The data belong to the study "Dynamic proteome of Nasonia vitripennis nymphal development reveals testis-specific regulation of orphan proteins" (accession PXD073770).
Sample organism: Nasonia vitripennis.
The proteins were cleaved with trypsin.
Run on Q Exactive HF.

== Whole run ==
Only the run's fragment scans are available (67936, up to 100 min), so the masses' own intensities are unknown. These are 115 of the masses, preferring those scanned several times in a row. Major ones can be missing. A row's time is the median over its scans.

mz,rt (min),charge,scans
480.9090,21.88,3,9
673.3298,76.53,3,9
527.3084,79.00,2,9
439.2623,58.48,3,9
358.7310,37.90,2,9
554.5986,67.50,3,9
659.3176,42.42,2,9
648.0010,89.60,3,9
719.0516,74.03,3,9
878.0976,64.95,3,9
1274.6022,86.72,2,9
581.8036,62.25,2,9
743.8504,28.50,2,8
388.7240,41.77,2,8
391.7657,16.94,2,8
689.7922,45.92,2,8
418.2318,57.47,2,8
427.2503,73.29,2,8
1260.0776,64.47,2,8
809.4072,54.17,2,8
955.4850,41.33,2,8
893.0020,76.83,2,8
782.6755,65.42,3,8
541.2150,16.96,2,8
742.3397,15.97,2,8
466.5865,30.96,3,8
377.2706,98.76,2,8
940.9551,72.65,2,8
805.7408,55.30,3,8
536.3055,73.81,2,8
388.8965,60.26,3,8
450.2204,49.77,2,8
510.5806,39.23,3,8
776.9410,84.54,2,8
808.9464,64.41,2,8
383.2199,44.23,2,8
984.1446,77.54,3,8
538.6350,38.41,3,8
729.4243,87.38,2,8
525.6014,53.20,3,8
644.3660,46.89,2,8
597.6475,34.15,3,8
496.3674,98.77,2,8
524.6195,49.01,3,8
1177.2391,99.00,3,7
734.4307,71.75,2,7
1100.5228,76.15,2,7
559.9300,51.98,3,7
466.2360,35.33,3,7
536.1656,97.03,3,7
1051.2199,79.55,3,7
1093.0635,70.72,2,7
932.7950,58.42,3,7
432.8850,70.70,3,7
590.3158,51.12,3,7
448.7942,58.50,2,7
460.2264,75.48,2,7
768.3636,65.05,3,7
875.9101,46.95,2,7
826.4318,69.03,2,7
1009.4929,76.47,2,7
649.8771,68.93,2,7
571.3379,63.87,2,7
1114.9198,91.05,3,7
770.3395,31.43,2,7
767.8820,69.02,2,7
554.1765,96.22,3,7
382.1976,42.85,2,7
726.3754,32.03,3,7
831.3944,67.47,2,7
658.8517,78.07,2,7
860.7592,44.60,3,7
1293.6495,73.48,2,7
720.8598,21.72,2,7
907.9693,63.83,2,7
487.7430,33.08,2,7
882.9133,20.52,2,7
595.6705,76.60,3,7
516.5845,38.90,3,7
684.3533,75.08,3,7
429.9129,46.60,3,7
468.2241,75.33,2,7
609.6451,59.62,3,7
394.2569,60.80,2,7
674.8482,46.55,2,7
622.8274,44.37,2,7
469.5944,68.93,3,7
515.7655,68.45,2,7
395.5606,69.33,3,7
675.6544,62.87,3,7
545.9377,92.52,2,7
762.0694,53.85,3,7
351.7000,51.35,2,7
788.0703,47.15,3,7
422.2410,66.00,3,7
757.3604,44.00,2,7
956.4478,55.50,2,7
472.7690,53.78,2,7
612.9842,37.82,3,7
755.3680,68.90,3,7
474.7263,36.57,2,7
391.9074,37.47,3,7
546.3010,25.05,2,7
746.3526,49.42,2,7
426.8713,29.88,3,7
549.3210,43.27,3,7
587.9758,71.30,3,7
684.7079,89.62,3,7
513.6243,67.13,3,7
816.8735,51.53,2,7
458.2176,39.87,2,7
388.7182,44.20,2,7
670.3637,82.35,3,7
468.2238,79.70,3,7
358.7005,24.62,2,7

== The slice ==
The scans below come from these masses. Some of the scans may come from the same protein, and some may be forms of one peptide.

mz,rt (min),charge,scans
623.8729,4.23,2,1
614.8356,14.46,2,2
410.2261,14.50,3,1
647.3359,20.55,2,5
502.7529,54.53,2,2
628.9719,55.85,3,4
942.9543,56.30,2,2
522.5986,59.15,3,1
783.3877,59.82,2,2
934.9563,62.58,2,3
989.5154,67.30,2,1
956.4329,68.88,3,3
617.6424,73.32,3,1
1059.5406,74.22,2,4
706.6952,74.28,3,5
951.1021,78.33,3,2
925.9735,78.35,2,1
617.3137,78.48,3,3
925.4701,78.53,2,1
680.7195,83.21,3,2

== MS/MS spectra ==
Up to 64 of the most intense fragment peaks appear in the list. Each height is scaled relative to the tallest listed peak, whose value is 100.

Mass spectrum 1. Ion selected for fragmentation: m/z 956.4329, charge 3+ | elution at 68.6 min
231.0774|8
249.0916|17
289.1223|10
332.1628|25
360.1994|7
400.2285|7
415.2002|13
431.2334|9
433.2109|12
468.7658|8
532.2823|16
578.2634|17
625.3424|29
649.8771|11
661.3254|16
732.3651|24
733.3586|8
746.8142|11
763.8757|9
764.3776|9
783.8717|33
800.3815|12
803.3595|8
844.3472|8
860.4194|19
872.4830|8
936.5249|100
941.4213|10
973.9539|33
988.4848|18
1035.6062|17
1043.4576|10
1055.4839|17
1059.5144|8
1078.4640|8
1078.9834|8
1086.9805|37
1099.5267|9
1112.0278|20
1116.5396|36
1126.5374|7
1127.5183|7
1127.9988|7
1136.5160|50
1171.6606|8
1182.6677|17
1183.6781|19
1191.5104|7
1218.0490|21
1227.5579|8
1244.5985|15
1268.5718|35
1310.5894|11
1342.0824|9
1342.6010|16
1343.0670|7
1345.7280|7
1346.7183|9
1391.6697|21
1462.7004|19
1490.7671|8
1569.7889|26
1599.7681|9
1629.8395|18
Peak assignments: 1136.5160 y20++; 1086.9805 y19++; 1116.5396 y11; 1268.5718 y22++; 332.1628 b3; 732.3651 y7; 1218.0490 y21++; 1391.6697 y13; 1462.7004 y14; 860.4194 y8; 988.4848 y9; 249.0916 int M(ox)T; 578.2634 b5-H2O; 532.2823 y5; 661.3254 y6; 1244.5985 y12; 415.2002 b4-H2O; 800.3815 y15++; 433.2109 b4; 1043.4576 y18++; 764.3776 b7-H2O; 431.2334 y4; 1599.7681 y15; 1099.5267 y11-NH3; 1342.0824 y23++; 1059.5144 y10; 1078.4640 y19-NH3++; 1227.5579 y12-NH3; 803.3595 b13-H2O++; 231.0774 int M(ox)T-H2O; 1127.9988 y20-NH3++; 1127.5183 y20-H2O++; 360.1994 y3
Top candidate: AIM(ox)TYVSC(cam)YYHAFQGAQQAETAANR
Match probability: 99%
Alternative assignments: none
Protein: Alpha-actinin, sarcomeric (A0A7M7QBT2)

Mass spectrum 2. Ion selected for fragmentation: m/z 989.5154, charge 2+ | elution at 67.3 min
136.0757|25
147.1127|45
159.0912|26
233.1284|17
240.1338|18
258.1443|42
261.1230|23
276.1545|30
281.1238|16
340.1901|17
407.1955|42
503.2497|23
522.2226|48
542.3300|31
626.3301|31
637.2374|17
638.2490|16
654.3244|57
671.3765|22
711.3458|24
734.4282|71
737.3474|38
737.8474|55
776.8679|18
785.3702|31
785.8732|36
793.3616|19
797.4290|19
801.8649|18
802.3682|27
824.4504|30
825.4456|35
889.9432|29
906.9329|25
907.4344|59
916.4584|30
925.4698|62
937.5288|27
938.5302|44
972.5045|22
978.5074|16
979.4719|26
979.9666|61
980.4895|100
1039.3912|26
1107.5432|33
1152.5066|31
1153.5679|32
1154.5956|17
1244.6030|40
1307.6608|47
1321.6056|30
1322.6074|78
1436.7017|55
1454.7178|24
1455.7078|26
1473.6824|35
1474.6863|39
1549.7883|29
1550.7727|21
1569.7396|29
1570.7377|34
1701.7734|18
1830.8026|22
Peak assignments: 734.4282 y6; 925.4698 y17++; 1436.7017 y12; 1307.6608 y11; 147.1127 y1; 1244.6030 b12; 1107.5432 y9; 542.3300 b6; 916.4584 b17++; 889.9432 y16++; 1549.7883 y13; 671.3765 b7; 240.1338 b3-NH3; 978.5074 y8
Top candidate: KAGTAIESIEEDFRNGLK
Match probability: 99%
Alternative assignments: none
Protein: Alpha-actinin, sarcomeric (A0A7M7QBT2)

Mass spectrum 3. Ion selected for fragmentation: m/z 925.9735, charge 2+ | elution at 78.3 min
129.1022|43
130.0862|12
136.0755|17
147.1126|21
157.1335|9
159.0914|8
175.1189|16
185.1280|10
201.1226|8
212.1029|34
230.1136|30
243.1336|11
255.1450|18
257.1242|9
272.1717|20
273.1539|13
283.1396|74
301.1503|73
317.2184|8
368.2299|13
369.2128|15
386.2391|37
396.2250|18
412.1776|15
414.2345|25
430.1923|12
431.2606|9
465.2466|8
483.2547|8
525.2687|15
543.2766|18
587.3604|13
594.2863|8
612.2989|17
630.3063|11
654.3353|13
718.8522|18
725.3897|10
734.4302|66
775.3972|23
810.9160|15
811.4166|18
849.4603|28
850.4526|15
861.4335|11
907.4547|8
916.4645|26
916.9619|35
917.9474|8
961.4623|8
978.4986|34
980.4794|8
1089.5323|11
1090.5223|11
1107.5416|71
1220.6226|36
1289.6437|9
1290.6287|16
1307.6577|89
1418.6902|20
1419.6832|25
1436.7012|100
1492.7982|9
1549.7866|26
Peak assignments: 1436.7012 y12; 1307.6577 y11; 283.1396 b4-H2O; 301.1503 b4; 1107.5416 y9; 734.4302 y6; 129.1022 y1-H2O; 386.2391 a5; 1220.6226 y10; 916.9619 p-NH3++; 978.4986 y8; 212.1029 b3-H2O; 230.1136 b3; 849.4603 y7; 916.4645 p-H2O++; 1549.7866 y13; 414.2345 b5; 1419.6832 b13; 775.3972 y13++; 147.1126 y1; 1418.6902 y12-H2O; 718.8522 y12++; 811.4166 y14++ isotope; 396.2250 b5-H2O; 543.2766 b6; 612.2989 b7-H2O; 1290.6287 y11-NH3; 525.2687 b6-H2O; 810.9160 y14++; 587.3604 y5; 654.3353 y11++; 273.1539 a4; 130.0862 y1-NH3; 630.3063 b7; 1090.5223 y9-NH3; 861.4335 y15++; 1089.5323 y9-H2O; 243.1336 int IE; 185.1280 int AI; 725.3897 b8-H2O; 1289.6437 y11-H2O; 157.1335 int AI-CO; 431.2606 y4; 201.1226 int SI; 317.2184 y3
Top candidate: AGTAIESIEEDFRNGLK isolated at M+1
Match probability: 99%
Alternative assignments: none
Protein: Alpha-actinin, sarcomeric (A0A7M7QBT2)

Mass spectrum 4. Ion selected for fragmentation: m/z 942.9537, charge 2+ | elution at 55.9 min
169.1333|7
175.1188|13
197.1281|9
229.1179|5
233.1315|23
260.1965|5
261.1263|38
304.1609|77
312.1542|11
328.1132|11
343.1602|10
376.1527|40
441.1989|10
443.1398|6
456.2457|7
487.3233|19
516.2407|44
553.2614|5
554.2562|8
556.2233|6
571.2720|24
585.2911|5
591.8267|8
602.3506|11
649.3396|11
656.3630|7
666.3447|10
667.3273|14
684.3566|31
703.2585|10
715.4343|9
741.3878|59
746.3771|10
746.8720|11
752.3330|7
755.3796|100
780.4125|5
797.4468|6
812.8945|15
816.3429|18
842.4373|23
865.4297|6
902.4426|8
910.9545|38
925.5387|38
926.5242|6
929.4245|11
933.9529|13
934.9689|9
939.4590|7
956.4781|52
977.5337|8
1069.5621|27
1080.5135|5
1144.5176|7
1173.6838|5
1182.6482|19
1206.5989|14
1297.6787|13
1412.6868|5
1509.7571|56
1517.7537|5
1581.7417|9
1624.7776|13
Peak assignments: 755.3796 y13++; 304.1609 y2; 741.3878 y6; 1509.7571 y13; 956.4781 y8; 516.2407 y4; 376.1527 b3; 910.9545 p-CH4SO++; 261.1263 b2; 1069.5621 y9; 842.4373 y7; 233.1315 a2; 1182.6482 y10; 816.3429 b7; 812.8945 y14++; 175.1188 y1; 1297.6787 y11; 1624.7776 y14; 933.9529 p-H2O++; 746.8720 y13-NH3++; 929.4245 b8; 312.1542 b3-CH4SO; 649.3396 y11++; 328.1132 int DPD; 441.1989 int LDPD; 703.2585 b6; 746.3771 y13-H2O++; 1581.7417 b14; 197.1281 b2-CH4SO; 591.8267 y10++; 939.4590 y8-NH3; 1144.5176 b10; 456.2457 int DLIN; 865.4297 b8-CH4SO; 443.1398 int DPDD; 1517.7537 b14-CH4SO; 229.1179 int LD; 1080.5135 b10-CH4SO; 1412.6868 y12
Top candidate: M(ox)LDPDDLINTPKPDER
Match probability: 99%
Alternative assignments: none
Protein: Alpha-actinin, sarcomeric (A0A7M7QBT2)

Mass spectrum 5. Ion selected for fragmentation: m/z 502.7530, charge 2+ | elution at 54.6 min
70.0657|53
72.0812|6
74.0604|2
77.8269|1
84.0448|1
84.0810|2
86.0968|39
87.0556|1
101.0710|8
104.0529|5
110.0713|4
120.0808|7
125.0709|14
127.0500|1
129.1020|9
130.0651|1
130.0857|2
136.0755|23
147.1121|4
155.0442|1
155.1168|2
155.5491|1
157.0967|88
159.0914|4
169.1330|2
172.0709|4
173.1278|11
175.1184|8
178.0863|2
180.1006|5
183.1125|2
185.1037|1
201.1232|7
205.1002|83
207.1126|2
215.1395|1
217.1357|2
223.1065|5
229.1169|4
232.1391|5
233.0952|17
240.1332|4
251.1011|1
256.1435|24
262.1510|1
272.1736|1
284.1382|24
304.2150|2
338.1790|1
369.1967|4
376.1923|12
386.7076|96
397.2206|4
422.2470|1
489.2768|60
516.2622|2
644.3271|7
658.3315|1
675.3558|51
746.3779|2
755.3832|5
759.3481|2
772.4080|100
Peak assignments: 772.4080 y6; 386.7076 y6++; 205.1002 a2; 489.2768 y4; 70.0657 imm(P); 675.3558 y5; 86.0968 imm(L/I); 284.1382 int PW; 256.1435 int PW-CO; 233.0952 b2; 376.1923 y3; 175.1184 y1; 104.0529 imm(M); 755.3832 y6-NH3; 159.0914 imm(W); 397.2206 int PWL; 74.0604 a1; 262.1510 y2; 87.0556 imm(N); 658.3315 y5-NH3; 338.1790 y5++
Top candidate: TMPWLNSR
Match probability: 99%
Alternative assignments: none
Protein: Alpha-actinin, sarcomeric (A0A7M7QBT2)

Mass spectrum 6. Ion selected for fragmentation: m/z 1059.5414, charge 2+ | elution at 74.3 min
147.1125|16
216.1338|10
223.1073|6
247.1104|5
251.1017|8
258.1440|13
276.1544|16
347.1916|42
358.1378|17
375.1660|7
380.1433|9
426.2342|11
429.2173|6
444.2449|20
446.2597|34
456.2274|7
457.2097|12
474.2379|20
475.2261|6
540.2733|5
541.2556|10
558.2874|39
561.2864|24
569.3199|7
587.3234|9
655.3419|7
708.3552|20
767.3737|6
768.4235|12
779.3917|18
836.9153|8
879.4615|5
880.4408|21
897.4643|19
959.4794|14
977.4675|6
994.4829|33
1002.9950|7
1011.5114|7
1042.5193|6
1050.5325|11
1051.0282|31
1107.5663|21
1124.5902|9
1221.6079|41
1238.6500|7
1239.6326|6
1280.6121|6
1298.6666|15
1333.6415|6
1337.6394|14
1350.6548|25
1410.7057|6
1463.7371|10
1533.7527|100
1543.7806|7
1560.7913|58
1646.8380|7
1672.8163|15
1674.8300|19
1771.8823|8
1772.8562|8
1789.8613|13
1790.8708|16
Peak assignments: 1560.7913 y14; 347.1916 y3; 1221.6079 y11; 558.2874 b5; 446.2597 y4; 994.4829 y9; 1051.0282 p-NH3++; 1350.6548 y12; 561.2864 y5; 880.4408 y8; 1107.5663 y10; 708.3552 y6; 444.2449 b4; 897.4643 b8; 1674.8300 y15; 779.3917 y7; 1790.8708 y16 isotope; 276.1544 y2; 147.1125 y1; 1672.8163 b15; 959.4794 y17++; 258.1440 y2-H2O; 1789.8613 y16; 768.4235 b7; 1050.5325 p-H2O++; 426.2342 b4-H2O; 216.1338 int SK; 541.2556 b5-NH3; 1463.7371 y13; 1124.5902 b10; 836.9153 b15++; 1771.8823 b16; 655.3419 b6; 1011.5114 b9; 1002.9950 y18++; 879.4615 b8-H2O; 540.2733 b5-H2O
Top candidate: LSKDNPLENLNTAFDVAEK
Match probability: 99%
Alternative assignments: none
Protein: Alpha-actinin, sarcomeric (A0A7M7QBT2)

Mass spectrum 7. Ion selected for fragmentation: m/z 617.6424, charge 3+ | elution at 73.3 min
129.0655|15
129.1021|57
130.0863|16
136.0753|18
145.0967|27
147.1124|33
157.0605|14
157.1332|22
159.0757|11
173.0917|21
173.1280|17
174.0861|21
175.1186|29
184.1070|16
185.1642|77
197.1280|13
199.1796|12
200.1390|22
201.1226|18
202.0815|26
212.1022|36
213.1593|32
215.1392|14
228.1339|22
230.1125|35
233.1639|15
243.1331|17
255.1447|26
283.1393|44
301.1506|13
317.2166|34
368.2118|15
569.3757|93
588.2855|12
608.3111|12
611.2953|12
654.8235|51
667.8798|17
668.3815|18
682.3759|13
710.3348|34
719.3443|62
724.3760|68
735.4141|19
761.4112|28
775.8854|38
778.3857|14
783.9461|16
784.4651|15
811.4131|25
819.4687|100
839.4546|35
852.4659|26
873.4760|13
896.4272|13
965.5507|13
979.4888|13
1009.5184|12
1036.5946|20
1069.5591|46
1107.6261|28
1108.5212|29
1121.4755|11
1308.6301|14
Peak assignments: 719.3443 y12++; 129.1021 y1-H2O; 654.8235 y11++; 283.1393 b4-H2O; 775.8854 y13++; 212.1022 b3-H2O; 230.1125 b3; 317.2166 y3; 710.3348 b13++; 147.1124 y1; 1108.5212 y9; 811.4131 y14++; 735.4141 y6; 130.0863 y1-NH3; 368.2118 y6++; 129.0655 b2; 1308.6301 y11; 979.4888 y8; 301.1506 b4
Top candidate: AGTAIESIEEDFRN(deam)GLK
Match probability: 98%
Alternative assignments: none
Protein: Alpha-actinin, sarcomeric (A0A7M7QBT2)

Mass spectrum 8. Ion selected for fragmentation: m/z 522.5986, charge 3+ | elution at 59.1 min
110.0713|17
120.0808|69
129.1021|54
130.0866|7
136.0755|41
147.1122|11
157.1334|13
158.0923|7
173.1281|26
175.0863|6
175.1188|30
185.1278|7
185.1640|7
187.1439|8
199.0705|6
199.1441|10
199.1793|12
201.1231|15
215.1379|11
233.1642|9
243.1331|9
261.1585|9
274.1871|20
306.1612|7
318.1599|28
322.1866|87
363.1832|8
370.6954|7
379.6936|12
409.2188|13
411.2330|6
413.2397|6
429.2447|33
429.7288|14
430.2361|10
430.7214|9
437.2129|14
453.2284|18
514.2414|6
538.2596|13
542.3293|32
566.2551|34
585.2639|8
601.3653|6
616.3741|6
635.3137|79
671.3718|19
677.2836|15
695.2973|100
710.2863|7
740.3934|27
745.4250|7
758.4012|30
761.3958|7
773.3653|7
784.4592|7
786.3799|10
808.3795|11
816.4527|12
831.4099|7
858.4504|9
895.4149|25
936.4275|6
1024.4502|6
Against scan 2, this peptide measures about 412.24 Da lighter. Shared peaks include that scan's b6 and b7. Shifted by that mass: scan 2's y6 to 322.1866 (y2 here), y8 to 566.2551 (y4 here), y9 to 695.2973 (y5 here), y11 to 895.4149 (y7 here), y12 to 1024.4502 (y8 here).
Peak assignments: 695.2973 y5; 322.1866 y2; 120.0808 b3-H2O++; 566.2551 y4; 429.2447 b5; 542.3293 b6; 175.1188 y1; 758.4012 b8; 740.3934 b8-H2O; 173.1281 int SI-CO; 895.4149 y7; 671.3718 b7; 677.2836 y5-H2O; 201.1231 int SI; 437.2129 y3; 157.1334 int AI-CO; 215.1379 int IE-CO; 808.3795 y6; 243.1331 int IE; 158.0923 y1-NH3; 185.1278 int AI; 370.6954 b8-H2O++; 411.2330 b5-H2O; 1024.4502 y8
Top candidate: KAGTAIESIEEDFR
Match probability: 99%
Alternative assignments: none
Protein: Alpha-actinin, sarcomeric (A0A7M7QBT2)
Probably mixed in: HKLEDYFPEFSR/3 at m/z 523.26, with 409.2188 y3; 538.2596 y4; 635.3137 y5; 786.3799 b6

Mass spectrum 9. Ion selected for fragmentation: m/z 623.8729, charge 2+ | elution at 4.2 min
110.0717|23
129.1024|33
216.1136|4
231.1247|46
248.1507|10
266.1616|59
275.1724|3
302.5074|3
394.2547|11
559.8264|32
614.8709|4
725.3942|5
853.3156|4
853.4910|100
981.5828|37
Peak assignments: 853.4910 y7; 266.1616 b2; 981.5828 y8; 129.1024 y1-H2O; 559.8264 y9++; 110.0717 imm(H); 394.2547 b3; 248.1507 b2-H2O; 614.8709 p-H2O++; 275.1724 y2
Top candidate: KHKPPRVEQK
Match probability: 90%
Alternative assignments: none
Protein: Alpha-actinin, sarcomeric (A0A7M7QBT2)

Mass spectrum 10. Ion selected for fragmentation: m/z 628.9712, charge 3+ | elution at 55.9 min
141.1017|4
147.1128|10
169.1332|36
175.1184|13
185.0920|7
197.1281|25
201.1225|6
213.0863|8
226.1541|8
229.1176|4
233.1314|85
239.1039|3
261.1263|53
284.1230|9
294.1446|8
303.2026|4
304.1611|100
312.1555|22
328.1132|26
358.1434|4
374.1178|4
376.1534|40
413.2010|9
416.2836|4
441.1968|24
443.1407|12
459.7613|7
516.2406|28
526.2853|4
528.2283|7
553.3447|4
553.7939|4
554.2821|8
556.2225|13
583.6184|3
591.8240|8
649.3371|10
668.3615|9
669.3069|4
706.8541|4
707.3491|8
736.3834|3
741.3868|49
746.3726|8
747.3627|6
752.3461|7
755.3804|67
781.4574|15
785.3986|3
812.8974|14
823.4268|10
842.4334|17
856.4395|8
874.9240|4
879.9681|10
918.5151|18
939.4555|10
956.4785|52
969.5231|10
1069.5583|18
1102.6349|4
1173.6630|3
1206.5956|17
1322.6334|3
The same neutral mass as scan 4, in a different charge state and at about the same time. Shared peaks include that scan's y6, y7, y8, y9, y10++, y11++, y13++ and y14++.
Peak assignments: 304.1611 y2; 233.1314 a2; 755.3804 y13++; 261.1263 b2; 956.4785 y8; 741.3868 y6; 376.1534 b3; 516.2406 y4; 328.1132 int DPD; 197.1281 b2-CH4SO; 441.1968 int LDPD; 312.1555 b3-CH4SO; 1069.5583 y9; 842.4334 y7; 812.8974 y14++; 175.1184 y1; 443.1407 int DPDD; 939.4555 y8-NH3; 649.3371 y11++; 746.3726 y13-H2O++; 213.0863 int DP; 591.8240 y10++; 554.2821 int PDDLI; 226.1541 int PK; 752.3461 b7-CH4SO; 185.0920 int DP-CO; 201.1225 int LD-CO; 706.8541 y12++; 229.1176 int LD; 358.1434 b3-H2O
Top candidate: M(ox)LDPDDLINTPKPDER
Match probability: 99%
Alternative assignments: none
Protein: Alpha-actinin, sarcomeric (A0A7M7QBT2)
Probably mixed in: KLDEEVAALHLDHLGVK/3 at m/z 629.68, with 147.1128 y1; 303.2026 y3; 416.2836 y4; 553.3447 y5; 781.4574 y7; 785.3986 b7; 856.4395 b8; 918.5151 y8; 969.5231 b9; 1102.6349 y10

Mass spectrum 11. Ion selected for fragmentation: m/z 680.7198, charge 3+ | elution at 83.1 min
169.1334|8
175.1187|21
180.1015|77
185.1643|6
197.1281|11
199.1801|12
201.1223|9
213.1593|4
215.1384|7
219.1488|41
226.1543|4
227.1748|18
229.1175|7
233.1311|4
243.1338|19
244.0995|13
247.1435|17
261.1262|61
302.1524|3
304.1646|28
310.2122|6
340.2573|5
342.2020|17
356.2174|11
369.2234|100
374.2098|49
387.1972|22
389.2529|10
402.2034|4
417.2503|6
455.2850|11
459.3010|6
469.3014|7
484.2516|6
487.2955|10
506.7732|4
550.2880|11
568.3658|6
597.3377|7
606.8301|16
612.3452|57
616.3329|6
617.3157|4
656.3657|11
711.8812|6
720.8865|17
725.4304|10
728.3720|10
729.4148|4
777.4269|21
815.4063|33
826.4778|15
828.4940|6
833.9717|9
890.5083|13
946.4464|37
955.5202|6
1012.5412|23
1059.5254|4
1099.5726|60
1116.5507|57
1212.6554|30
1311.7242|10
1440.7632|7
Peak assignments: 261.1262 b2; 1099.5726 y10; 612.3452 y5; 374.2098 b3; 1212.6554 y11; 1012.5412 y9; 387.1972 y3; 777.4269 y14++; 175.1187 y1; 243.1338 int LE; 227.1748 int LL; 720.8865 y13++; 342.2020 int LEV; 606.8301 y11++; 826.4778 y7; 890.5083 y16++; 199.1801 int LL-CO; 656.3657 y12++; 197.1281 b2-CH4SO; 550.2880 y10++; 455.2850 int LLEV; 356.2174 int LLE; 1311.7242 y12; 725.4304 y6; 487.2955 b4; 201.1223 int IS; 833.9717 y15++; 215.1384 int TL; 229.1175 int EV; 469.3014 int LLLE; 1440.7632 y13; 955.5202 y8; 185.1643 int VI-CO; 459.3010 a4; 310.2122 b3-CH4SO; 828.4940 b7; 711.8812 y13-H2O++; 340.2573 int LLL; 226.1543 int PK; 233.1311 a2; 729.4148 b6; 506.7732 y9++; 213.1593 int VI
Top candidate: LM(ox)LLLEVISGETLPKPDR
Match probability: 99%
Alternative assignments: none
Protein: Alpha-actinin, sarcomeric (A0A7M7QBT2)

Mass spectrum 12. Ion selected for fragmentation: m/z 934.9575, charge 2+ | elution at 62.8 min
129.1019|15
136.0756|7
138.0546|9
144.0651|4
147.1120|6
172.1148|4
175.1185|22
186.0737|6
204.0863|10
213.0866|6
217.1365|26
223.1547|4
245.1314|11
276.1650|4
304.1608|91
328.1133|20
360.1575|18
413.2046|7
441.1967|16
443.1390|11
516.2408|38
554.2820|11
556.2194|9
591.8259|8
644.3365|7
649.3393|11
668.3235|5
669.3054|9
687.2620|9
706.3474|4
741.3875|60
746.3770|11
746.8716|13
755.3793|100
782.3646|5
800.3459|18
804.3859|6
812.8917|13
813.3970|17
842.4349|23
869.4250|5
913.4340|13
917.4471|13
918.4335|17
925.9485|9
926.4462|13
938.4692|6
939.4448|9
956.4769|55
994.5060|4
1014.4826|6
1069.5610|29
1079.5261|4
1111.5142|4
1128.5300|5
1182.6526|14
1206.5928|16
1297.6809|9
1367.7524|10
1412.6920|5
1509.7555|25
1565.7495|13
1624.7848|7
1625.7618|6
Against scan 10, the neutral mass is about 15.99 Da lighter. The peaks in common include scan 10's y6, y7, y8, y9, y10++, y11++, y13++ and y14++. Moved by the same mass: that scan's b2 to 245.1314, b3 to 360.1575.
Peak assignments: 755.3793 y13++; 304.1608 y2; 741.3875 y6; 956.4769 y8; 516.2408 y4; 1069.5610 y9; 217.1365 a2; 1509.7555 y13; 842.4349 y7; 175.1185 y1; 328.1133 int DPD; 800.3459 b7; 360.1575 b3; 813.3970 y14++ isotope; 441.1967 int LDPD; 1182.6526 y10; 746.8716 y13-NH3++; 926.4462 p-NH3++; 812.8917 y14++; 913.4340 b8; 1565.7495 b14; 746.3770 y13-H2O++; 649.3393 y11++; 245.1314 b2; 443.1390 int DPDD; 554.2820 int PDDLI; 939.4448 y8-NH3; 687.2620 b6; 925.9485 p-H2O++; 1297.6809 y11; 591.8259 y10++; 1624.7848 y14; 644.3365 y5; 938.4692 y8-H2O; 804.3859 y14-NH3++; 213.0866 int DP; 1128.5300 b10; 1412.6920 y12; 668.3235 int PDDLIN
Top candidate: MLDPDDLINTPKPDER
Match probability: 99%
Alternative assignments: none
Protein: Alpha-actinin, sarcomeric (A0A7M7QBT2)

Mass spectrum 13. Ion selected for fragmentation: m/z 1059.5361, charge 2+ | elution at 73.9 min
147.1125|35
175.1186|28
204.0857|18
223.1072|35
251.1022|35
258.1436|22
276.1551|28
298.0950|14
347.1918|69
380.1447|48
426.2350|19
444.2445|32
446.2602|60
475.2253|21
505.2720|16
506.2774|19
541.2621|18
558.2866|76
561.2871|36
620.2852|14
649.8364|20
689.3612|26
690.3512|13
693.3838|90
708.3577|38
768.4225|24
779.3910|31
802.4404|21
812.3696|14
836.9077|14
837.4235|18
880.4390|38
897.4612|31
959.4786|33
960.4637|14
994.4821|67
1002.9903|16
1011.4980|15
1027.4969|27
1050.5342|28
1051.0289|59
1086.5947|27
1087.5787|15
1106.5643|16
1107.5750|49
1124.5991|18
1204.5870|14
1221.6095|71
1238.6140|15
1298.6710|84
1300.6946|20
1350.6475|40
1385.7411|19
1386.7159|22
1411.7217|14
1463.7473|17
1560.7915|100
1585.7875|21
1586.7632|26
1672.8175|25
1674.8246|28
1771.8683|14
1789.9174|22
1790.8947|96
Same precursor as scan 6 and at about the same time. Recurring here: scan 6's y10, y11, y12, y13, y14, y15, y17++ and y18++.
Peak assignments: 1560.7915 y14; 558.2866 b5; 1221.6095 y11; 347.1918 y3; 994.4821 y9; 446.2602 y4; 1051.0289 p-NH3++; 1107.5750 y10; 1350.6475 y12; 880.4390 y8; 708.3577 y6; 561.2871 y5; 147.1125 y1; 959.4786 y17++; 444.2445 b4; 779.3910 y7; 897.4612 b8; 1674.8246 y15; 276.1551 y2; 1050.5342 p-H2O++; 1672.8175 b15; 768.4225 b7; 258.1436 y2-H2O; 426.2350 b4-H2O; 1124.5991 b10; 541.2621 b5-NH3; 1463.7473 y13; 1002.9903 y18++; 1011.4980 b9; 1204.5870 y11-NH3; 1771.8683 b16; 836.9077 b15++; 690.3512 y6-H2O
Top candidate: LSKDNPLENLNTAFDVAEK
Match probability: 99%
Alternative assignments: none
Protein: Alpha-actinin, sarcomeric (A0A7M7QBT2)

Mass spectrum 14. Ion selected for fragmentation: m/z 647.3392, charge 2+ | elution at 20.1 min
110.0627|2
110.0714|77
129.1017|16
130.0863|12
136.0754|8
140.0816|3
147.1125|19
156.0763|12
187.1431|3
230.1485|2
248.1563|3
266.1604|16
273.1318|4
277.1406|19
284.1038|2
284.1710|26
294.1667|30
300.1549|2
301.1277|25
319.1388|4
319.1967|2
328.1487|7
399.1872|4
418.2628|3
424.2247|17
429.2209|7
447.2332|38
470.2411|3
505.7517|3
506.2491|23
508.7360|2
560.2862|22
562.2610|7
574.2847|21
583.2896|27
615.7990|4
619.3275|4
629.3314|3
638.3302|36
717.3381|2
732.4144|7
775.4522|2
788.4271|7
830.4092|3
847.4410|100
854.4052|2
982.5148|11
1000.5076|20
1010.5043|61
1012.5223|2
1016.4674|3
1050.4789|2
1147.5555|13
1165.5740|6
Peak assignments: 847.4410 b7; 110.0714 imm(H); 1010.5043 b8; 447.2332 y3; 638.3302 p-H2O++; 294.1667 b2; 284.1710 y2; 301.1277 int YH; 506.2491 b4; 574.2847 b9++; 1000.5076 y8; 147.1125 y1; 277.1406 b2-NH3; 424.2247 b7++; 266.1604 y2-H2O; 129.1017 y1-H2O; 1147.5555 b9; 130.0863 y1-NH3; 982.5148 a8; 136.0754 imm(Y); 429.2209 y3-H2O; 788.4271 y6; 562.2610 y4; 732.4144 b6; 619.3275 b5; 273.1318 int YH-CO; 505.7517 b8++; 830.4092 b7-NH3
Top candidate: HRPDLIDYHK
Match probability: 99%
Alternative assignments: none
Protein: Alpha-actinin, sarcomeric (A0A7M7QBT2)

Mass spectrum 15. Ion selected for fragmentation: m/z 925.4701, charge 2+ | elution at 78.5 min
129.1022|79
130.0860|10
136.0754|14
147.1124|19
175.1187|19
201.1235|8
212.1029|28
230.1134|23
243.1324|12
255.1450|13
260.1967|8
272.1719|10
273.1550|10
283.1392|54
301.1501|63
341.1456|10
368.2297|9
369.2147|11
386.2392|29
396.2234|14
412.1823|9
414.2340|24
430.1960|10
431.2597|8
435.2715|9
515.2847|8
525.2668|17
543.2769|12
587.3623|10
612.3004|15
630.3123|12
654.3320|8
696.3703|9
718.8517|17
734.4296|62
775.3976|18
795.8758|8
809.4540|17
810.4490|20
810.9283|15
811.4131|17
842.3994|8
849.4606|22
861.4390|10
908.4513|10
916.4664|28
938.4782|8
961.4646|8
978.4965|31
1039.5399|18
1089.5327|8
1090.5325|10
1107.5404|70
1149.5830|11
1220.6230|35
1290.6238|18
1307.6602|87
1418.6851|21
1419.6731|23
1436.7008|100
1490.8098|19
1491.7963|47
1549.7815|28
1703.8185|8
Relative to scan 7, the neutral mass is about 0.98 Da lighter. Recurring here: that scan's b3, b4 and y1. Moved by the same mass, divided by the ion's charge: scan 7's y6 to 734.4296, y8 to 978.4965, y9 to 1107.5404, y11 to 1307.6602, y11++ to 654.3320.
Peak assignments: 1436.7008 y12; 1307.6602 y11; 129.1022 y1-H2O; 1107.5404 y9; 301.1501 b4; 734.4296 y6; 283.1392 b4-H2O; 1220.6230 y10; 978.4965 y8; 386.2392 a5; 916.4664 p-H2O++; 212.1029 b3-H2O; 1549.7815 y13; 414.2340 b5; 1419.6731 b13; 230.1134 b3; 849.4606 y7; 1418.6851 y12-H2O; 147.1124 y1; 775.3976 y13++; 1290.6238 y11-NH3; 525.2668 b6-H2O; 718.8517 y12++; 612.3004 b7-H2O; 396.2234 b5-H2O; 243.1324 int IE; 630.3123 b7; 543.2769 b6; 1090.5325 y9-H2O isotope; 587.3623 y5; 130.0860 y1-NH3; 861.4390 y15++; 273.1550 a4; 431.2597 y4; 1089.5327 y9-H2O; 515.2847 a6; 795.8758 b15++; 1703.8185 b16; 961.4646 y8-NH3; 654.3320 y11++; 201.1235 int SI; 260.1967 y2
Top candidate: AGTAIESIEEDFRNGLK
Match probability: 99%
Alternative assignments: none
Protein: Alpha-actinin, sarcomeric (A0A7M7QBT2)

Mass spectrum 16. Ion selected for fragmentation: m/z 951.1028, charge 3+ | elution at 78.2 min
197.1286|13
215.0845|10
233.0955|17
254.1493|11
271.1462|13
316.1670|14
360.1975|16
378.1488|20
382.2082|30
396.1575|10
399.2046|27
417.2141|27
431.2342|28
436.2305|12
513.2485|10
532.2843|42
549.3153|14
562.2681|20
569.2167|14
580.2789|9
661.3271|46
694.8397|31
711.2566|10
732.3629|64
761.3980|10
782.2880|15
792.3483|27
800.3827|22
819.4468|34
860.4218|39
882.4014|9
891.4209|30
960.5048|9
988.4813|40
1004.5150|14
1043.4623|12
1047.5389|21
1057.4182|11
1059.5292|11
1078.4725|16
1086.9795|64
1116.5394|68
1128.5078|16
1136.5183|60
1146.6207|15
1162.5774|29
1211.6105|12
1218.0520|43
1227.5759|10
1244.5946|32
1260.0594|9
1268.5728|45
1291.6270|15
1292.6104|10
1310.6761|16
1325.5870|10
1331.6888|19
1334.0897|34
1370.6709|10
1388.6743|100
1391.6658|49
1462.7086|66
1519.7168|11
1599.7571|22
Against scan 1, this peptide measures about 15.99 Da lighter. The peaks in common include that scan's y14, y15, y15++, y18++, y19++, y20++, y21++ and y22++. Shifted by that mass, divided by the ion's charge: scan 1's b3 to 316.1670, b4 to 417.2141, y23++ to 1334.0897.
Peak assignments: 1116.5394 y11; 1462.7086 y14; 732.3629 y7; 1086.9795 y19++; 1136.5183 y20++; 1391.6658 y13; 661.3271 y6; 1268.5728 y22++; 1218.0520 y21++; 532.2843 y5; 988.4813 y9; 860.4218 y8; 1334.0897 y23++; 1244.5946 y12; 431.2342 y4; 399.2046 b4-H2O; 417.2141 b4; 1599.7571 y15; 800.3827 y15++; 562.2681 b5-H2O; 378.1488 int MTY-H2O; 233.0955 int MT; 360.1975 y3; 1078.4725 y19-NH3++; 316.1670 b3; 1043.4623 y18++; 1059.5292 y10; 396.1575 int MTY; 1227.5759 y12-NH3; 1325.5870 y23-NH3++; 215.0845 int MT-H2O; 1260.0594 y22-NH3++; 580.2789 b5
Top candidate: AIMTYVSC(cam)YYHAFQGAQQAETAANR
Match probability: 99%
Alternative assignments: none
Protein: Alpha-actinin, sarcomeric (A0A7M7QBT2)
Probably mixed in: ANLHIGNVMPVGQMPEGTIVC(cam)NLEEK/3 at m/z 950.79, with 436.2305 b4; 549.3153 b5; 819.4468 b8; 891.4209 y7; 1047.5389 b10; 1162.5774 y10; 1291.6270 y11; 1331.6888 b13; 1388.6743 y12; 1519.7168 y13

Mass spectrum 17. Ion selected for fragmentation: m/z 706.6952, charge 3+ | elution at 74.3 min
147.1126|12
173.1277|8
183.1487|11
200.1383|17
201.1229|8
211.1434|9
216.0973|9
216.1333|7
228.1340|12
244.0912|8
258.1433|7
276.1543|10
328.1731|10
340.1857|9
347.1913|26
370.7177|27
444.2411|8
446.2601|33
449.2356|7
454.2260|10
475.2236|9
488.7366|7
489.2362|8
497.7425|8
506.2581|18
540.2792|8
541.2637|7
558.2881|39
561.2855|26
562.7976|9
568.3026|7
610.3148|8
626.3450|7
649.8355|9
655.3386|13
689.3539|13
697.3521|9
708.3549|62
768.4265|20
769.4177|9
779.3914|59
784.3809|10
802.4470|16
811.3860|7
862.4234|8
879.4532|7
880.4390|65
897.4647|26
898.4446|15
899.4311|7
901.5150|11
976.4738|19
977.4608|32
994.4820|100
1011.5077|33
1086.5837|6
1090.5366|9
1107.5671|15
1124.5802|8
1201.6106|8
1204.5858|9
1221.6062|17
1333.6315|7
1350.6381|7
Same neutral mass as scan 6, in a different charge state and at about the same time. Shared peaks include scan 6's y5, y6, y7, y8, y9, y10, y11 and y12.
Peak assignments: 994.4820 y9; 880.4390 y8; 708.3549 y6; 779.3914 y7; 558.2881 b5; 446.2601 y4; 1011.5077 b9; 977.4608 y9-NH3; 561.2855 y5; 347.1913 y3; 897.4647 b8; 768.4265 b7; 976.4738 y9-H2O; 506.2581 b9++; 200.1383 int NL-CO; 1221.6062 y11; 1107.5671 y10; 655.3386 b6; 228.1340 int NL; 147.1126 y1; 183.1487 int PL-CO; 328.1731 b6++; 276.1543 y2; 454.2260 int NPLE; 1204.5858 y11-NH3; 216.0973 int NT; 562.7976 b10++; 1090.5366 y10-NH3; 211.1434 int PL; 697.3521 b13-NH3++; 340.1857 int PLE; 444.2411 b4; 201.1229 b2; 497.7425 y9++; 489.2362 y9-H2O++ isotope; 244.0912 int EN; 862.4234 y8-H2O; 173.1277 a2; 540.2792 b5-H2O; 1333.6315 y12-NH3; 541.2637 b5-NH3; 1350.6381 y12; 258.1433 y2-H2O; 216.1333 int SK; 488.7366 y9-H2O++; 879.4532 b8-H2O; 449.2356 b8++
Top candidate: LSKDNPLENLNTAFDVAEK
Match probability: 99%
Alternative assignments: none
Protein: Alpha-actinin, sarcomeric (A0A7M7QBT2)

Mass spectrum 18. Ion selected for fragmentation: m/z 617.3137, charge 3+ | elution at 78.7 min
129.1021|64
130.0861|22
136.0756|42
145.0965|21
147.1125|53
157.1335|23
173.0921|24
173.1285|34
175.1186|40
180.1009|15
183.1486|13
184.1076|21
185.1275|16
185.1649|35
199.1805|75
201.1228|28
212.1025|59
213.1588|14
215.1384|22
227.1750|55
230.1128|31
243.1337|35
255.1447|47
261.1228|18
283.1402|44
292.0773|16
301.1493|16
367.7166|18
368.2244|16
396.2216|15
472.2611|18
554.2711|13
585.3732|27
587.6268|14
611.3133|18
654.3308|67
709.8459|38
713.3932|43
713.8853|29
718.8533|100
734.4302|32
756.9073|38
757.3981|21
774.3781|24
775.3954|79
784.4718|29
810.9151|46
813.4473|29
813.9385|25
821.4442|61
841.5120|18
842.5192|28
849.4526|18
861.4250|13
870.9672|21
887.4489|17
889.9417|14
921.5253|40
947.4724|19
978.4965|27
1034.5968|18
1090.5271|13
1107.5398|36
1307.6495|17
Same neutral mass as scan 15, at another charge and at about the same time. Recurring here: scan 15's y7, y8, y9, y11, y11++, y12++, y13++ and y15++.
Peak assignments: 718.8533 y12++; 775.3954 y13++; 654.3308 y11++; 129.1021 y1-H2O; 212.1025 b3-H2O; 147.1125 y1; 810.9151 y14++; 283.1402 b4-H2O; 709.8459 y12-H2O++; 1107.5398 y9; 734.4302 y6; 230.1128 b3; 978.4965 y8; 130.0861 y1-NH3; 611.3133 p-H2O+++; 849.4526 y7; 367.7166 y6++; 1307.6495 y11; 301.1493 b4; 396.2216 b5-H2O; 889.9417 y16++; 1090.5271 y9-NH3; 861.4250 y15++; 554.2711 y9++
Top candidate: AGTAIESIEEDFRNGLK
Match probability: 99%
Alternative assignments: none
Protein: Alpha-actinin, sarcomeric (A0A7M7QBT2)

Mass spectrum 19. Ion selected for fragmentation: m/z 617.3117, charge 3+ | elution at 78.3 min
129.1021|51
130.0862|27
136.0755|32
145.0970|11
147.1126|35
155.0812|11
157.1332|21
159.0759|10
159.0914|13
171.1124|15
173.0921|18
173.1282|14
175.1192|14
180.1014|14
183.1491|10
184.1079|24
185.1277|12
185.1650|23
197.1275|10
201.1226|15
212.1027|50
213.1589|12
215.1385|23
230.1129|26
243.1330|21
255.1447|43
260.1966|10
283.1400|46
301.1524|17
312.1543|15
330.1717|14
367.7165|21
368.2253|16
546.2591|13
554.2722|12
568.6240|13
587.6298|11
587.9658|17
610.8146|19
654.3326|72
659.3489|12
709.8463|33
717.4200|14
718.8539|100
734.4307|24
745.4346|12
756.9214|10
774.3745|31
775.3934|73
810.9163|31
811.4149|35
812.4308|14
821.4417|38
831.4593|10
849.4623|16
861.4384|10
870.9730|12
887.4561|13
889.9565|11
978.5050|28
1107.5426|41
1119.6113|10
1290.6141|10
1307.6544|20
Same precursor as scan 18 and at about the same time. The peaks in common include scan 18's y9++, y11, y11++, y12++, y13++, y14++, y15++ and y16++.
Peak assignments: 718.8539 y12++; 775.3934 y13++; 654.3326 y11++; 129.1021 y1-H2O; 212.1027 b3-H2O; 283.1400 b4-H2O; 1107.5426 y9; 147.1126 y1; 811.4149 y14++ isotope; 709.8463 y12-H2O++; 810.9163 y14++; 978.5050 y8; 130.0862 y1-NH3; 230.1129 b3; 734.4307 y6; 215.1385 int IE-CO; 243.1330 int IE; 157.1332 int AI-CO; 367.7165 y6++; 1307.6544 y11; 610.8146 y10++; 173.0921 int TA; 301.1524 b4; 849.4623 y7; 171.1124 int GL; 201.1226 int SI; 173.1282 int SI-CO; 554.2722 y9++; 185.1277 int AI; 145.0970 int TA-CO; 155.0812 int TA-H2O; 889.9565 y16++; 1290.6141 y11-NH3; 831.4593 y7-H2O; 159.0759 int GT; 861.4384 y15++; 260.1966 y2
Top candidate: AGTAIESIEEDFRNGLK
Match probability: 99%
Alternative assignments: none
Protein: Alpha-actinin, sarcomeric (A0A7M7QBT2)

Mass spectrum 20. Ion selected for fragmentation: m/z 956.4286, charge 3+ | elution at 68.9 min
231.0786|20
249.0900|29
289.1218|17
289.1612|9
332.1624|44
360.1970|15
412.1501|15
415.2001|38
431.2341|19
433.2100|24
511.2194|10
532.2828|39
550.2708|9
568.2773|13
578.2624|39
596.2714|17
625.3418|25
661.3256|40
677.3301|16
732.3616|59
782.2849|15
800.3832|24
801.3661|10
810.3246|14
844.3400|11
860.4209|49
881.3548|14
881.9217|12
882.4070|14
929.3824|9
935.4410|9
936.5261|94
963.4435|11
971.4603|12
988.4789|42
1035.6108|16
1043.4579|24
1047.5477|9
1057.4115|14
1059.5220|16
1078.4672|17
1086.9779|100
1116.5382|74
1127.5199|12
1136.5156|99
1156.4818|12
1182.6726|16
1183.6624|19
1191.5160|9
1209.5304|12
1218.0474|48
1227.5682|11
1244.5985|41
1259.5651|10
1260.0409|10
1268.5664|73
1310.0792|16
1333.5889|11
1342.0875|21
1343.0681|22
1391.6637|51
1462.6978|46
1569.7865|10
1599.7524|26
Same precursor as scan 1 and at about the same time. The peaks in common include that scan's y15, y15++, y18++, y19++, y20++, y21++, y22++ and y23++.
Peak assignments: 1086.9779 y19++; 1136.5156 y20++; 1116.5382 y11; 1268.5664 y22++; 732.3616 y7; 1391.6637 y13; 860.4209 y8; 1218.0474 y21++; 1462.6978 y14; 332.1624 b3; 988.4789 y9; 1244.5985 y12; 661.3256 y6; 578.2624 b5-H2O; 532.2828 y5; 415.2001 b4-H2O; 249.0900 int M(ox)T; 1599.7524 y15; 1043.4579 y18++; 800.3832 y15++; 433.2100 b4; 1342.0875 y23++; 231.0786 int M(ox)T-H2O; 431.2341 y4; 1078.4672 y19-NH3++; 596.2714 b5; 677.3301 b6-H2O; 1310.0792 y23-CH4SO++; 1059.5220 y10; 412.1501 int M(ox)TY; 360.1970 y3; 568.2773 a5; 1209.5304 y21-NH3++; 971.4603 y9-NH3; 1127.5199 y20-H2O++; 881.9217 y16++; 1227.5682 y12-NH3; 1333.5889 y23-NH3++; 963.4435 y17++; 1260.0409 y22-NH3++; 1259.5651 y22-H2O++; 511.2194 int M(ox)TYV; 289.1612 y2
Top candidate: AIM(ox)TYVSC(cam)YYHAFQGAQQAETAANR
Match probability: 90%
Alternative assignments: none
Protein: Alpha-actinin, sarcomeric (A0A7M7QBT2)

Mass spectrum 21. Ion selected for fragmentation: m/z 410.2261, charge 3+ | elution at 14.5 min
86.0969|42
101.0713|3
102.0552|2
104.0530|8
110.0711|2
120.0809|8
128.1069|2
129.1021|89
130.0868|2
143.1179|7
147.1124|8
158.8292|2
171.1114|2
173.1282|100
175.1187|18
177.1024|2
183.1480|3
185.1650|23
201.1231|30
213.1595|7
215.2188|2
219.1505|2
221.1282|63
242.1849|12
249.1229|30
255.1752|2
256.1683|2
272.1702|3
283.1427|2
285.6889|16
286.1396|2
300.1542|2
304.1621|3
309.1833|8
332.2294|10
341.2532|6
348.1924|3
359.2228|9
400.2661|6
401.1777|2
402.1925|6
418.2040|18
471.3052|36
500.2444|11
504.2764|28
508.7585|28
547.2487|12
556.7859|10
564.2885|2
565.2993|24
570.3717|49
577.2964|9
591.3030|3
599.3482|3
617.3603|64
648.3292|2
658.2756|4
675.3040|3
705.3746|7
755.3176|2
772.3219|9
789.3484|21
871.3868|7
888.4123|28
Peak assignments: 86.0969 imm(L/I); 508.7585 y8++; 888.4123 y7; 565.2993 y9++; 185.1650 a2; 789.3484 y6; 418.2040 y3; 175.1187 y1; 547.2487 y4; 500.2444 y8-NH3++; 556.7859 y9-NH3++; 772.3219 y6-NH3; 871.3868 y7-NH3; 213.1595 b2; 341.2532 b3; 658.2756 y5-NH3; 101.0713 imm(Q); 675.3040 y5; 304.1621 y2; 102.0552 imm(E); 401.1777 y3-NH3
Top candidate: VLKVNQENER
Match probability: 99%
Alternative assignments: none
Protein: Alpha-actinin, sarcomeric (A0A7M7QBT2)
Probably mixed in: TFVAKPR/2 at m/z 409.75, with 249.1229 b2; 272.1702 y2; 348.1924 b3; 400.2661 y3; 471.3052 y4; 570.3717 y5

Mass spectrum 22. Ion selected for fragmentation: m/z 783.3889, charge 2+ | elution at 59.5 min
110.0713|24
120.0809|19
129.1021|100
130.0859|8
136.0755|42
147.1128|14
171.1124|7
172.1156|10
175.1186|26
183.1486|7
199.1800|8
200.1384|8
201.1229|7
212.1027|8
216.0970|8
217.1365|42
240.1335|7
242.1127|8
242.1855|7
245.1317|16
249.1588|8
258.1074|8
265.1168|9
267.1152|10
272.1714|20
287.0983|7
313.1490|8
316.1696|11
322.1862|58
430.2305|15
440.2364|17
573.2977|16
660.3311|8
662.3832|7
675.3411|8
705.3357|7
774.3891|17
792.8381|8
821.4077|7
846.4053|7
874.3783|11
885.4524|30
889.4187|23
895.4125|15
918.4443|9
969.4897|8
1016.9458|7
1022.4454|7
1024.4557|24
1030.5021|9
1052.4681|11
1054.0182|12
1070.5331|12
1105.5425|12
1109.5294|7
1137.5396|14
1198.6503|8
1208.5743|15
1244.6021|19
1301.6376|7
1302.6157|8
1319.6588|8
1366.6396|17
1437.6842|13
Same neutral mass as scan 8, at another charge and at about the same time. Recurring here: that scan's y1, y2, y7 and y8.
Peak assignments: 322.1862 y2; 175.1186 y1; 1024.4557 y8; 120.0809 imm(F); 1244.6021 b12; 774.3891 p-H2O++; 1366.6396 y12; 895.4125 y7; 1208.5743 y10; 1137.5396 y9; 1437.6842 y13; 200.1384 b2; 240.1335 b3-NH3
Top candidate: KAGTAIESIEEDFR
Match probability: 90%
Alternative assignments: none
Protein: Alpha-actinin, sarcomeric (A0A7M7QBT2)

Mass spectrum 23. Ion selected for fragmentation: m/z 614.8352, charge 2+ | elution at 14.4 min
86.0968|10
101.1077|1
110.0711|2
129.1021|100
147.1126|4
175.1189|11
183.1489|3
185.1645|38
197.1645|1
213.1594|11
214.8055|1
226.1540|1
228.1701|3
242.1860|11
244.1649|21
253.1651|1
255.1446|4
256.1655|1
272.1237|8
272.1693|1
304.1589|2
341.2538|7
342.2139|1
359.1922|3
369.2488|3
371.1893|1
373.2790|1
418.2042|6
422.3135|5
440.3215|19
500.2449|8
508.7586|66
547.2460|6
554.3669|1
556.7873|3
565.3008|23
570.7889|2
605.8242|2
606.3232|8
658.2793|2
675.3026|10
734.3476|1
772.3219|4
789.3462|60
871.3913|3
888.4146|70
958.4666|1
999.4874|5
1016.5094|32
Same neutral mass as scan 21, in a different charge state and at about the same time. The peaks in common include scan 21's y2, y3, y4, y5, y6, y7, y8++ and y9++.
Peak assignments: 888.4146 y7; 508.7586 y8++; 789.3462 y6; 185.1645 a2; 1016.5094 y8; 565.3008 y9++; 440.3215 b4; 242.1860 int LK; 175.1189 y1; 213.1594 b2; 86.0968 imm(L/I); 675.3026 y5; 500.2449 y8-NH3++; 606.3232 p-NH3++; 341.2538 b3; 418.2042 y3; 547.2460 y4; 422.3135 b4-H2O; 999.4874 y8-NH3; 772.3219 y6-NH3; 556.7873 y9-NH3++; 871.3913 y7-NH3; 228.1701 int KV; 658.2793 y5-NH3; 605.8242 p-H2O++; 304.1589 y2; 101.1077 imm(K); 554.3669 b5; 342.2139 int KVN
Top candidate: VLKVNQENER
Match probability: 99%
Alternative assignments: none
Protein: Alpha-actinin, sarcomeric (A0A7M7QBT2)

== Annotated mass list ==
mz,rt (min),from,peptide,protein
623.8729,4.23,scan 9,KHKPPRVEQK,"Alpha-actinin, sarcomeric (A0A7M7QBT2)"
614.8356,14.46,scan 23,VLKVNQENER,"Alpha-actinin, sarcomeric (A0A7M7QBT2)"
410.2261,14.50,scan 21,VLKVNQENER,"Alpha-actinin, sarcomeric (A0A7M7QBT2)"
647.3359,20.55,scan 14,HRPDLIDYHK,"Alpha-actinin, sarcomeric (A0A7M7QBT2)"
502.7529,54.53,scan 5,TMPWLNSR,"Alpha-actinin, sarcomeric (A0A7M7QBT2)"
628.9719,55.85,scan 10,M(ox)LDPDDLINTPKPDER,"Alpha-actinin, sarcomeric (A0A7M7QBT2)"
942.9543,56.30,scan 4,M(ox)LDPDDLINTPKPDER,"Alpha-actinin, sarcomeric (A0A7M7QBT2)"
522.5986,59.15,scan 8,KAGTAIESIEEDFR,"Alpha-actinin, sarcomeric (A0A7M7QBT2)"
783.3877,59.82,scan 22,KAGTAIESIEEDFR,"Alpha-actinin, sarcomeric (A0A7M7QBT2)"
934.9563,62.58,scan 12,MLDPDDLINTPKPDER,"Alpha-actinin, sarcomeric (A0A7M7QBT2)"
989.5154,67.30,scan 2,KAGTAIESIEEDFRNGLK,"Alpha-actinin, sarcomeric (A0A7M7QBT2)"
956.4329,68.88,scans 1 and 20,AIM(ox)TYVSC(cam)YYHAFQGAQQAETAANR,"Alpha-actinin, sarcomeric (A0A7M7QBT2)"
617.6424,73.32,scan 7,AGTAIESIEEDFRN(deam)GLK,"Alpha-actinin, sarcomeric (A0A7M7QBT2)"
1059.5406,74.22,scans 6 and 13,LSKDNPLENLNTAFDVAEK,"Alpha-actinin, sarcomeric (A0A7M7QBT2)"
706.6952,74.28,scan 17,LSKDNPLENLNTAFDVAEK,"Alpha-actinin, sarcomeric (A0A7M7QBT2)"
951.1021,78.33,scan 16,AIMTYVSC(cam)YYHAFQGAQQAETAANR,"Alpha-actinin, sarcomeric (A0A7M7QBT2)"
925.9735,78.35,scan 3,AGTAIESIEEDFRNGLK isolated at M+1,"Alpha-actinin, sarcomeric (A0A7M7QBT2)"
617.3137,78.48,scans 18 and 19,AGTAIESIEEDFRNGLK,"Alpha-actinin, sarcomeric (A0A7M7QBT2)"
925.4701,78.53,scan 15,AGTAIESIEEDFRNGLK,"Alpha-actinin, sarcomeric (A0A7M7QBT2)"
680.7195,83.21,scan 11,LM(ox)LLLEVISGETLPKPDR,"Alpha-actinin, sarcomeric (A0A7M7QBT2)"

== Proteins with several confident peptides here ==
- Scans 1, 2, 3, 4, 5, 6, 7, 8, 9, 10, 11, 12, 13, 14, 15, 16, 17, 18, 19, 20, 21, 22 and 23: 11 peptides of Alpha-actinin, sarcomeric (A0A7M7QBT2). These scans cover residues 46-81, 185-213, 220-260, 264-273, 292-299 and 321-330 of its 891 residues.